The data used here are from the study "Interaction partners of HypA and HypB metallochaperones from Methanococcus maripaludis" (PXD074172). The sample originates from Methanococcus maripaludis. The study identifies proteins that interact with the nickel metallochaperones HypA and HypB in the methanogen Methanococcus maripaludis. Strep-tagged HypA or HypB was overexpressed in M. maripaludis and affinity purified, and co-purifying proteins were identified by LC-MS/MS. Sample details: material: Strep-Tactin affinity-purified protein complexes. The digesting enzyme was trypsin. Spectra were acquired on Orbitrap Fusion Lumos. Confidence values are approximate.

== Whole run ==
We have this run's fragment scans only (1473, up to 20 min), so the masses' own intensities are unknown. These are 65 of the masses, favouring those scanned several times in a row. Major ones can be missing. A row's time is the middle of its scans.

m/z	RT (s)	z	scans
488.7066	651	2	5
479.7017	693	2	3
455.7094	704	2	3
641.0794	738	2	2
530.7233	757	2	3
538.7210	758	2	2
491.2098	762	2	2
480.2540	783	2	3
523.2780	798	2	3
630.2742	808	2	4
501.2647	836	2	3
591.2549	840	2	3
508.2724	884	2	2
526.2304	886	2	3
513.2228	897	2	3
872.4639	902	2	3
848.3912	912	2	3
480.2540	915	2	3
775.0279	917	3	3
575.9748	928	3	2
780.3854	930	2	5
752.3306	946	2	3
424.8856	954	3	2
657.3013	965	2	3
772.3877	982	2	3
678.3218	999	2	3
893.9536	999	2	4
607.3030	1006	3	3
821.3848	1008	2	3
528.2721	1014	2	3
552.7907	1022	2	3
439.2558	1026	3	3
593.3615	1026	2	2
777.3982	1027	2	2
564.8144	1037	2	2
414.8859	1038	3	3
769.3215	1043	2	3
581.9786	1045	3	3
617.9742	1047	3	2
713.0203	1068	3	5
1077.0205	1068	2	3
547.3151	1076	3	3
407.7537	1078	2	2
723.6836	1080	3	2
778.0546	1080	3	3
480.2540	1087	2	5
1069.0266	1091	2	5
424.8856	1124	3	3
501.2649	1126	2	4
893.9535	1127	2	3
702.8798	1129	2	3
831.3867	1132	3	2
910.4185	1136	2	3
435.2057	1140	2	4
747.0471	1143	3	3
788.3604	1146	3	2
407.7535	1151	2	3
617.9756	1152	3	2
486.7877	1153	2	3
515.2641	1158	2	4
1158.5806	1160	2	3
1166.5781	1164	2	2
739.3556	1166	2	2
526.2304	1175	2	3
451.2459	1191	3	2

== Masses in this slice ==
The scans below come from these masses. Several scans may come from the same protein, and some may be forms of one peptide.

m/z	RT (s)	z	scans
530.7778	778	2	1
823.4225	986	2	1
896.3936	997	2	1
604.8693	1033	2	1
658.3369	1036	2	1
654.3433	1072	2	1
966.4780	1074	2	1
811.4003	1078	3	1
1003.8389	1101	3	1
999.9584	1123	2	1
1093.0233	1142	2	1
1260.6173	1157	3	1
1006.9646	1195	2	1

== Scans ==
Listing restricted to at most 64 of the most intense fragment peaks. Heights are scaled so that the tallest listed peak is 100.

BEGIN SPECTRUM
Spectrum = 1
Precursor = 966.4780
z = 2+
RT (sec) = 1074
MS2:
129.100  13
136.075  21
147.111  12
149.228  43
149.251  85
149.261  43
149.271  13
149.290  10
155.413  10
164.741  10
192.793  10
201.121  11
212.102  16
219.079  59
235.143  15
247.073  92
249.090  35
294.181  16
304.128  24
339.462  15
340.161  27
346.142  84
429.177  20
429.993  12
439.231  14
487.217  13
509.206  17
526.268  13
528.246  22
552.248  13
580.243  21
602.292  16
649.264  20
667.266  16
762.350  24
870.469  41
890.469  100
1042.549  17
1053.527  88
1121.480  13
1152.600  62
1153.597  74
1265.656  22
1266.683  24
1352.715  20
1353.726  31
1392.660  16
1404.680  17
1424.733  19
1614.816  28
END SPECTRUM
Fragment annotation: y1 147.111, y2 294.181, y8 890.469, y9 1053.527, y10 1152.600, y12 1352.715, b2 247.073, b3 346.142, b4 509.206, b5 580.243, b6 667.266, y1-H2O 129.100, b6-H2O 649.264, b7-H2O 762.350, a2 219.079, a5 552.248, SI internal 201.121, PN internal 212.102, PNQ internal 340.161, PNQV internal 439.231, immonium Y 136.075, y10 isotope 1153.597, y12 isotope 1353.726
Likeliest peptide: DMVYASIVYPNQVSAFK (very high)
Source protein: S-layer protein (TIGR01564 family) (MMP0569, Q6LZQ5)

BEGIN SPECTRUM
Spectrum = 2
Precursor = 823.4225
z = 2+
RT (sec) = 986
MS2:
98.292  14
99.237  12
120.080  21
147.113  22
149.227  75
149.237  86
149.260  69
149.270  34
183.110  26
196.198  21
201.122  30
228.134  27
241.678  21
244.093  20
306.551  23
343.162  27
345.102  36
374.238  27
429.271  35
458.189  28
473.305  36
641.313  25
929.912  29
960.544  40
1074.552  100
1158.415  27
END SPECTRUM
Fragment annotation: y1 147.113, y3 374.238, y4 473.305, y9 960.544, b2 228.134, b3 343.162, b4 458.189, NDD internal 345.102
Likeliest peptide: INDDLNTAESVVNLK as its M+1 isotope (very high)
Source protein: histidine kinase (MMP1303, Q6LXP6)

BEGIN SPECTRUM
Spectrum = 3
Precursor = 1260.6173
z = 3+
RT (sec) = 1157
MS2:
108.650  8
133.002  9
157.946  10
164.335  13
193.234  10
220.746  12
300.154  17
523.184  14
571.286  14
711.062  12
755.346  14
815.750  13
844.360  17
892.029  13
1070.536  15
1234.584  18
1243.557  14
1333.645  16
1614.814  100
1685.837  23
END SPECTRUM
Fragment annotation: none made
Likeliest peptide: none found

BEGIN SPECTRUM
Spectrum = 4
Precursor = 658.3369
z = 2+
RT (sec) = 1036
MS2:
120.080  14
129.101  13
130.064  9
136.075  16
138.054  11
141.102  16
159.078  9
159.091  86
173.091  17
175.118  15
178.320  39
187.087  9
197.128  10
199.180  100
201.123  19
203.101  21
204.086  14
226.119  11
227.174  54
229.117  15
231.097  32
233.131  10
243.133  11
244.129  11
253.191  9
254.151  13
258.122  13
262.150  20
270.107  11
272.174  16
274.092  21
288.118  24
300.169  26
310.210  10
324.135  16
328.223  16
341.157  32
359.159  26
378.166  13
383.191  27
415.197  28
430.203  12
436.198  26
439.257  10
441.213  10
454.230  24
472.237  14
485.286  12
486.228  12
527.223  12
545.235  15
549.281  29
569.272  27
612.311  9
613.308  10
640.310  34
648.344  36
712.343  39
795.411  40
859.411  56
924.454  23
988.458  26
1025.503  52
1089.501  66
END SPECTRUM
Fragment annotation: y1 175.118, y3 436.198, y4 549.281, y5 712.343, y6 859.411, y7 988.458, y8 1089.501, b2 227.174, b3 328.223, y5-CH4SO 648.344, y6-CH4SO 795.411, y7-CH4SO 924.454, y8-CH4SO 1025.503, b3-H2O 310.210, b4-H2O 439.257, a2 199.180, TEF internal 378.166, immonium F 120.080, immonium Y 136.075
Likeliest peptide: LLTEFYLNM(+15.99)R (very high)
Source protein: Replicative DNA helicase Mcm (HNP85_001465, A0A8T4CM71)

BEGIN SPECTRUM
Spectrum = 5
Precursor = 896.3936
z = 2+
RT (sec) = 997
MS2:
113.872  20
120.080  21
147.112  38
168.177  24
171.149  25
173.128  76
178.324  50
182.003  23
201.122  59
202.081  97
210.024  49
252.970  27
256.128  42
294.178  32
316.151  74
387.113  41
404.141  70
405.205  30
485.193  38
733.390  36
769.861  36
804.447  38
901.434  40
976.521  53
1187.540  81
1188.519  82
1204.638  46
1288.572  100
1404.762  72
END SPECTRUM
Fragment annotation: none made
Likeliest peptide: unassigned

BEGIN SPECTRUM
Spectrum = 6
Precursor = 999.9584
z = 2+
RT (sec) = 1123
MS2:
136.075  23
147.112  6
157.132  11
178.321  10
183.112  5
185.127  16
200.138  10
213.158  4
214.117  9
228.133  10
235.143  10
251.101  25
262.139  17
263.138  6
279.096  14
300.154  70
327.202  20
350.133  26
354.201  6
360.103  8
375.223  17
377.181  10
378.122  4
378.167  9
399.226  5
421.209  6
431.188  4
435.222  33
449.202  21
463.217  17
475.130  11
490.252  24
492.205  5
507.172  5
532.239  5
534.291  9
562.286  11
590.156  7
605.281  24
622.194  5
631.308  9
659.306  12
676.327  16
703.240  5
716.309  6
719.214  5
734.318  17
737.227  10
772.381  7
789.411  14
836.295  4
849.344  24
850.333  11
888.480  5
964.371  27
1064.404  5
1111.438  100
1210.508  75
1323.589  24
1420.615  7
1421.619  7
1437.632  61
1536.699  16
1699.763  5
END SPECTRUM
Fragment annotation: y1 147.112, y2 262.139, y3 375.223, y4 490.252, y5 605.281, y6 734.318, y7 849.344, y8 964.371, y9 1111.438, y10 1210.508, y11 1323.589, y12 1437.632, y13 1536.699, y14 1699.763, b2 185.127, b3 300.154, b4 463.217, b5 562.286, b6 676.327, b7 789.411, b8 888.480, y6-H2O 716.309, y12-NH3 1420.615, b6-NH3 659.306, b7-NH3 772.381, a2 157.132, a4 435.222, a5 534.291, NL-CO internal 200.138, LV internal 213.158, VN internal 214.117, NL internal 228.133, YV-CO internal 235.143, DY-CO internal 251.101, YV internal 263.138, DY internal 279.096, VNL internal 327.202, ADY internal 350.133, DDE internal 360.103, YVN internal 377.181, DYV internal 378.167, ADYV internal 449.202, DDED internal 475.130, DYVN internal 492.205, FDDE internal 507.172, immonium Y 136.075, y12-NH3 isotope 1421.619
Likeliest peptide: IADYVNLVFDDEDDLDK (very high)
Source protein: S-layer protein (TIGR01564 family) (MMP0569, Q6LZQ5)

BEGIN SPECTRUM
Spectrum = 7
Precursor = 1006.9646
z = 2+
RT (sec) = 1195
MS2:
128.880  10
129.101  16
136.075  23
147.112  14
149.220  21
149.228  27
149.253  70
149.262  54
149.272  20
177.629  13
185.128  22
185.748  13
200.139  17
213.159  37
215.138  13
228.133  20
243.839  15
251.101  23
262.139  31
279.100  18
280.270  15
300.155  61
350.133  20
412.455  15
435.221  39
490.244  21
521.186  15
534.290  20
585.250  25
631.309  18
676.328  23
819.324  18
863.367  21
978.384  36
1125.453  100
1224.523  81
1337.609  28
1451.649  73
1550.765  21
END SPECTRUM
Fragment annotation: none made
Likeliest peptide: unidentified

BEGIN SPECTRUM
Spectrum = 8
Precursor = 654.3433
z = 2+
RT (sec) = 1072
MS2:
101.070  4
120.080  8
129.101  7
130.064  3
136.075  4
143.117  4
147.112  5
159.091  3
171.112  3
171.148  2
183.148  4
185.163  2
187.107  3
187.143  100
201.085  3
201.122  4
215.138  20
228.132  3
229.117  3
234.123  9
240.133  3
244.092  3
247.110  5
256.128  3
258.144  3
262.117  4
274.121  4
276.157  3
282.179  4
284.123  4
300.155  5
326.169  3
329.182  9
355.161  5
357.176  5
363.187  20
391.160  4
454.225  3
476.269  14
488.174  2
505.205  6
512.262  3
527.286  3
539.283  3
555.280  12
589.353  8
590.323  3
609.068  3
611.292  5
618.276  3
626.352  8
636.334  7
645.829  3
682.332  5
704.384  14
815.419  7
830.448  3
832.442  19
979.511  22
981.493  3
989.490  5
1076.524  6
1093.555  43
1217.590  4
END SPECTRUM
Fragment annotation: y1 147.112, y2 276.157, y3 363.187, y4 476.269, y5 589.353, y6 704.384, y7 832.442, y8 979.511, y9 1093.555, b2 215.138, b3 329.182, y1-H2O 129.101, y2-H2O 258.144, y7-NH3 815.419, y9-NH3 1076.524, a2 187.143, p-NH3++ 645.829, IS internal 201.122, LN internal 228.132, DI internal 229.117, NF-CO internal 234.123, QD internal 244.092, NF internal 262.117, QDI internal 357.176, FQD internal 391.160, NFQD internal 505.205, immonium Q 101.070, immonium F 120.080
Likeliest peptide: TLNFQDIISEK (very high)
Source protein: Replicative DNA helicase Mcm (HNP85_001465, A0A8T4CM71)

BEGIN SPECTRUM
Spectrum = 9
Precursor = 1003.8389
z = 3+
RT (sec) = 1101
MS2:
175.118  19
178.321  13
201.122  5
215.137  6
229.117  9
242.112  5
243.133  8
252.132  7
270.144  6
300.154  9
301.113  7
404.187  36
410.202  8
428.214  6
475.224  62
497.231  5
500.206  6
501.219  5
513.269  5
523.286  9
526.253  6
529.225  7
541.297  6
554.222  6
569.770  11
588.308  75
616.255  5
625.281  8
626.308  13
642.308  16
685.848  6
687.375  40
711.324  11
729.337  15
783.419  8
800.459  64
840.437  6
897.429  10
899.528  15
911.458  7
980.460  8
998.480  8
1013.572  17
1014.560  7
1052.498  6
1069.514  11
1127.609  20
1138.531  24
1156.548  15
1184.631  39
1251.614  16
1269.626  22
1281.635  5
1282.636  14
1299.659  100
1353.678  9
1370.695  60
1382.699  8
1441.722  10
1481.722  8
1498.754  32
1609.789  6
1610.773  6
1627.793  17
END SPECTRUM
Fragment annotation: y1 175.118, y4 404.187, y5 475.224, y6 588.308, y7 687.375, y8 800.459, y9 899.528, y10 1013.572, y11 1127.609, y12 1184.631, y13 1299.659, y14 1370.695, y14++ 685.848, y15 1441.722, y16 1498.754, y17 1627.793, b2 229.117, b5 513.269, b6 642.308, b7 729.337, b9 897.429, b10 998.480, b11 1069.514, b12 1156.548, b13 1269.626, b14 1382.699, y13-NH3 1282.636, y14-NH3 1353.678, y16-NH3 1481.722, y17-H2O 1609.789, y17-NH3 1610.773, b6-NH3 625.281, b7-H2O 711.324, b10-H2O 980.460, b12-H2O 1138.531, b13-H2O 1251.614, a2 201.122, IE-CO internal 215.137, IE internal 243.133, PAT-H2O internal 252.132, PAT internal 270.144, IEG internal 300.154, GNE internal 301.113, PATAS internal 428.214, PATASL internal 541.297
Likeliest peptide: IDIGNESPATASLIEGAAN(+0.98)GNNVLVIAGGDR (very high)
Source protein: S-layer protein (TIGR01564 family) (MMP0569, Q6LZQ5)

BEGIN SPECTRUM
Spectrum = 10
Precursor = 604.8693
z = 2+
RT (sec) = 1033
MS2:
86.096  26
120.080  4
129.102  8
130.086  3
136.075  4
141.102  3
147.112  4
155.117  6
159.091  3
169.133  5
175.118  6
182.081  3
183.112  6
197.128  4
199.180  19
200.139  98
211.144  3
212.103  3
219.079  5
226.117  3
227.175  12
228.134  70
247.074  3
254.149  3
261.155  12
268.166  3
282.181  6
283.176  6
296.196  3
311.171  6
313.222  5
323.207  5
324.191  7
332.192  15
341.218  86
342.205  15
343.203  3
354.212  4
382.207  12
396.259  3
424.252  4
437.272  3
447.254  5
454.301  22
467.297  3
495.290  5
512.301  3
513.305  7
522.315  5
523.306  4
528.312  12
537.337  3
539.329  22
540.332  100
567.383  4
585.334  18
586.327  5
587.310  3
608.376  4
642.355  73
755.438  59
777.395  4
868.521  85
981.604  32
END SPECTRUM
Fragment annotation: y1 147.112, y2 261.155, y3 332.192, y5 528.312, y6 585.334, y7 642.355, y8 755.438, y9 868.521, y10 981.604, b2 228.134, b3 341.218, b4 454.301, b5 567.383, y1-H2O 129.102, y1-NH3 130.086, b3-H2O 323.207, b3-NH3 324.191, b4-NH3 437.272, a2 200.139, a3 313.222, PV-CO internal 169.133, PV internal 197.128, LI-CO internal 199.180, GGP internal 212.103, LI internal 227.175, GPV internal 254.149, PVA internal 268.166, GGPV internal 311.171, PVAN internal 382.207, immonium L/I 86.096
Likeliest peptide: NLILIGGPVANK (very high)
Source protein: S-layer protein (TIGR01564 family) (MMP0569, Q6LZQ5)

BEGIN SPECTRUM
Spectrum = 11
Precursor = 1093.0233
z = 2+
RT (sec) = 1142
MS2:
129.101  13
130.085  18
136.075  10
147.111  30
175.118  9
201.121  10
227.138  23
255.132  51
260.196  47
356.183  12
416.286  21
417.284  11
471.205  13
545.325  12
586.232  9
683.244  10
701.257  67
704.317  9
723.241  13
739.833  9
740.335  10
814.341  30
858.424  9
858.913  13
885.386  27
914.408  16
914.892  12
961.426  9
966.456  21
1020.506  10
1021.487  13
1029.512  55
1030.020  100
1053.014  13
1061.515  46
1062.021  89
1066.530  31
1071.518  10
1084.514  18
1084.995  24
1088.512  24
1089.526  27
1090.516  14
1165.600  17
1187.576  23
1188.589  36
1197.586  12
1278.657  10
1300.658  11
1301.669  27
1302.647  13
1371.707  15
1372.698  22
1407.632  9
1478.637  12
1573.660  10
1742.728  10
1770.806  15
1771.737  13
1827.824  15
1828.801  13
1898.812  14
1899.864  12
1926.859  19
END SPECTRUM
Fragment annotation: none made
Likeliest peptide: unassigned

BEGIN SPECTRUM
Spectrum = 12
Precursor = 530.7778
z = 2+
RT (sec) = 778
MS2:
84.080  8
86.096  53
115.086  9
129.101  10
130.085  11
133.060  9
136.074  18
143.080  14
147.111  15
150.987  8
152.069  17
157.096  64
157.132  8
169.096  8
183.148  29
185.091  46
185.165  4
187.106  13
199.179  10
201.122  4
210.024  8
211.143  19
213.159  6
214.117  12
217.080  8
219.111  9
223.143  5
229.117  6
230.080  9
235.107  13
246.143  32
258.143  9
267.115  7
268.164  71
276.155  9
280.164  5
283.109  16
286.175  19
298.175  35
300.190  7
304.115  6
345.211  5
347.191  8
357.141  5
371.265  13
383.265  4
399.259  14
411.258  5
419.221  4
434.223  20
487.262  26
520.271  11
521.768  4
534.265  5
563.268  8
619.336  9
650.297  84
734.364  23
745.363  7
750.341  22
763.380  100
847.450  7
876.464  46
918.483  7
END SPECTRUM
Fragment annotation: y1 147.111, y2 276.155, y3 347.191, y4 434.223, y5 563.268, y6 650.297, y7 763.380, y8 876.464, y9++ 487.262, b2 185.091, b3 298.175, b4 411.258, y1-H2O 129.101, y1-NH3 130.085, y2-H2O 258.143, y7-H2O 745.363, b3-H2O 280.164, a2 157.096, a4 383.265, p-H2O++ 521.768, PI-CO internal 183.148, IS internal 201.122, PI internal 211.143, SE internal 217.080, SES internal 304.115, immonium K-NH3 84.080, immonium L/I 86.096
Likeliest peptide: SPIISESAEK (very high)
Source protein: Replicative DNA helicase Mcm (HNP85_001465, A0A8T4CM71)

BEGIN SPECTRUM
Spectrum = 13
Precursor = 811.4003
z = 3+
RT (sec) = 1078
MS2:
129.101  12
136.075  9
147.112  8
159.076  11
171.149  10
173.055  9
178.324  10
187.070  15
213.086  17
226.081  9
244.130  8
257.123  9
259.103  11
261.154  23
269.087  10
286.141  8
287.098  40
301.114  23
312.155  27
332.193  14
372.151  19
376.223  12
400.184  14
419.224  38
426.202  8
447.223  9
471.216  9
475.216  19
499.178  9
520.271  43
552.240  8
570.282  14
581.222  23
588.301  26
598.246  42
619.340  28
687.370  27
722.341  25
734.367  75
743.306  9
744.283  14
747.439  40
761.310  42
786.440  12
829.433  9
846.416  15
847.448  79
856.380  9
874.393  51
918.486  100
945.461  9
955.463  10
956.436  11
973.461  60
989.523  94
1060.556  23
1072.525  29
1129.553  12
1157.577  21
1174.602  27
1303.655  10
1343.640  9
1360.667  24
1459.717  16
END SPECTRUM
Fragment annotation: y1 147.112, y2 261.154, y3 332.193, y4 419.224, y5 520.271, y6 619.340, y7 734.367, y8 847.448, y9 918.486, y10 989.523, y11 1060.556, y12 1174.602, y13 1303.655, y14 1360.667, b2 173.055, b3 287.098, b5 499.178, b6 598.246, b7 761.310, b8 874.393, b9 973.461, b10 1072.525, b11 1129.553, y1-H2O 129.101, y2-NH3 244.130, y8-H2O 829.433, y12-NH3 1157.577, y14-NH3 1343.640, b3-H2O 269.087, b6-NH3 581.222, b7-H2O 743.306, b7-NH3 744.283, b8-H2O 856.380, b9-NH3 956.436, a3 259.103, a9 945.461, SA internal 159.076, GE internal 187.070, PD internal 213.086, NAA internal 257.123, VGE internal 286.141, GEN internal 301.114, PDV internal 312.155, GENA internal 372.151, VYI internal 376.223, VGEN internal 400.184, PDVY internal 475.216, PDVYI internal 588.301, PDVYIV internal 687.370, immonium Y 136.075
Likeliest peptide: N(+0.98)GNPDVYIVVGENAAALDVTSANK (high) or NGN(+0.98)PDVYIVVGENAAALDVTSANK (very low)
The doubt is over which residue is modified.
Source protein: S-layer protein (TIGR01564 family) (MMP0569, Q6LZQ5)

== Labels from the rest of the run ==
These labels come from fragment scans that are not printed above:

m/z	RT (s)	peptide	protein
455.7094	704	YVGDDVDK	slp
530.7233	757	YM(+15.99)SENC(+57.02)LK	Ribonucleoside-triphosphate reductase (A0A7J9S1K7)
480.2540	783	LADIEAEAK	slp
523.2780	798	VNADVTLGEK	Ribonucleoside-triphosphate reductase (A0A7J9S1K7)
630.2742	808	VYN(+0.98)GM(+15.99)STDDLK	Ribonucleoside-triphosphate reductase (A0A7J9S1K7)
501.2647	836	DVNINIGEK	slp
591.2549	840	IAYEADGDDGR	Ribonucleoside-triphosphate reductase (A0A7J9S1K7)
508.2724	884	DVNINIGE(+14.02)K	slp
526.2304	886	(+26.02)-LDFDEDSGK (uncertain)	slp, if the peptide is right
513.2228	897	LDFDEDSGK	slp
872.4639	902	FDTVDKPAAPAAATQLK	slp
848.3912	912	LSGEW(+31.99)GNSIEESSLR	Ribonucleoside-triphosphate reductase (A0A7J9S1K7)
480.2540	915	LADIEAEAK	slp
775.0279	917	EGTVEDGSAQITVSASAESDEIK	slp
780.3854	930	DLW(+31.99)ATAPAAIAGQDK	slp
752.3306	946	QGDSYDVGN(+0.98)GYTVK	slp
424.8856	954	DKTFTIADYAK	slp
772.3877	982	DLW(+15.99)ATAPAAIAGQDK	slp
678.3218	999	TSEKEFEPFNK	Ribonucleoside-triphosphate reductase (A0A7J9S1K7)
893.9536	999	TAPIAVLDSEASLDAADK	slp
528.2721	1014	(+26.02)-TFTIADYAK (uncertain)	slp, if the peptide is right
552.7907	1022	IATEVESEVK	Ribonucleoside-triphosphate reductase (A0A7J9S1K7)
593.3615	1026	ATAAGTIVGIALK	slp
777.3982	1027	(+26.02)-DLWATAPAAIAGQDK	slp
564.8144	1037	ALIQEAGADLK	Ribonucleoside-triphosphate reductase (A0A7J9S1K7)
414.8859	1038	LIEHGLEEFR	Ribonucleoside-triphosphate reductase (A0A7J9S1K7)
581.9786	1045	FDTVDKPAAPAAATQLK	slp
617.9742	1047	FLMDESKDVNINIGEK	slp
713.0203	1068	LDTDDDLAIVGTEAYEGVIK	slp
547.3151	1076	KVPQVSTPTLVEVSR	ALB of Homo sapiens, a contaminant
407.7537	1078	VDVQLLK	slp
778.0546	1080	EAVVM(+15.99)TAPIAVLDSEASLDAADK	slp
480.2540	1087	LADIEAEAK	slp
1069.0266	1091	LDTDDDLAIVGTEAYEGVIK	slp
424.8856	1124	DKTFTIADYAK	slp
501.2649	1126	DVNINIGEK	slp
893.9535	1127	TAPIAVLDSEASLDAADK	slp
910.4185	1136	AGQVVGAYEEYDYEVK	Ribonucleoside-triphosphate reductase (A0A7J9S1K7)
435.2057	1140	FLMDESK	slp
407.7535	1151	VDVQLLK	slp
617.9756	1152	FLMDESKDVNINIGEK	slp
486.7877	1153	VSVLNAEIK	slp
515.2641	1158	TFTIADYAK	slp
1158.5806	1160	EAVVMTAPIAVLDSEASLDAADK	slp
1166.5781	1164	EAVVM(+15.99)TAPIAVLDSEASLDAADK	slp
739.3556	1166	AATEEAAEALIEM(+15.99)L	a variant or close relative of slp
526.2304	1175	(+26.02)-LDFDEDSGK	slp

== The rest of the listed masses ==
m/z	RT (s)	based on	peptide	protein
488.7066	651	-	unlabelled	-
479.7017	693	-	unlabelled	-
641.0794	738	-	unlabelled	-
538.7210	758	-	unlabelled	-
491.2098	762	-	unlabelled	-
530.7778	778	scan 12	SPIISESAEK	Replicative DNA helicase Mcm (A0A8T4CM71)
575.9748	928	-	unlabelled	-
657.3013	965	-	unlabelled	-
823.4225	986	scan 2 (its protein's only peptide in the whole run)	INDDLNTAESVVNLK as its M+1 isotope	histidine kinase (Q6LXP6) (rests on one peptide)
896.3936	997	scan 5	unlabelled	-
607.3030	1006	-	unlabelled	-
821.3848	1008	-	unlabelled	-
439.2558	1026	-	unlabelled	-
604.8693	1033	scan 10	NLILIGGPVANK	S-layer protein (TIGR01564 family) (Q6LZQ5)
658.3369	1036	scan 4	LLTEFYLNM(+15.99)R	Replicative DNA helicase Mcm (A0A8T4CM71)
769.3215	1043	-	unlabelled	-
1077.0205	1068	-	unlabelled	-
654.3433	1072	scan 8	TLNFQDIISEK	Replicative DNA helicase Mcm (A0A8T4CM71)
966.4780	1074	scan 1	DMVYASIVYPNQVSAFK	S-layer protein (TIGR01564 family) (Q6LZQ5)
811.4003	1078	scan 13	N(+0.98)GNPDVYIVVGENAAALDVTSANK (site uncertain)	S-layer protein (TIGR01564 family) (Q6LZQ5)
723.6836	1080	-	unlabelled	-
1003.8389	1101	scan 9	IDIGNESPATASLIEGAAN(+0.98)GNNVLVIAGGDR	S-layer protein (TIGR01564 family) (Q6LZQ5)
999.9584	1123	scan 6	IADYVNLVFDDEDDLDK	S-layer protein (TIGR01564 family) (Q6LZQ5)
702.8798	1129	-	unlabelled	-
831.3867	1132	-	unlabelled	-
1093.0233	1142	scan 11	unlabelled	-
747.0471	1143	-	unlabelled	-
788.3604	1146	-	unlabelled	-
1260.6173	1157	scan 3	unlabelled	-
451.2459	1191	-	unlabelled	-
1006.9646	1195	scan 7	unlabelled	-

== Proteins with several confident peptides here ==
- Scans 1, 6, 9, 10 and 13: 5 peptides of S-layer protein (TIGR01564 family) (MMP0569, Q6LZQ5). These scans cover residues 45-68, 203-219, 402-418, 462-473 and 484-514 of its 528 residues.
- Scans 4, 8 and 12: 3 peptides of Replicative DNA helicase Mcm (HNP85_001465, A0A8T4CM71). These scans cover residues 19-29 and 517-536 of its 672 residues.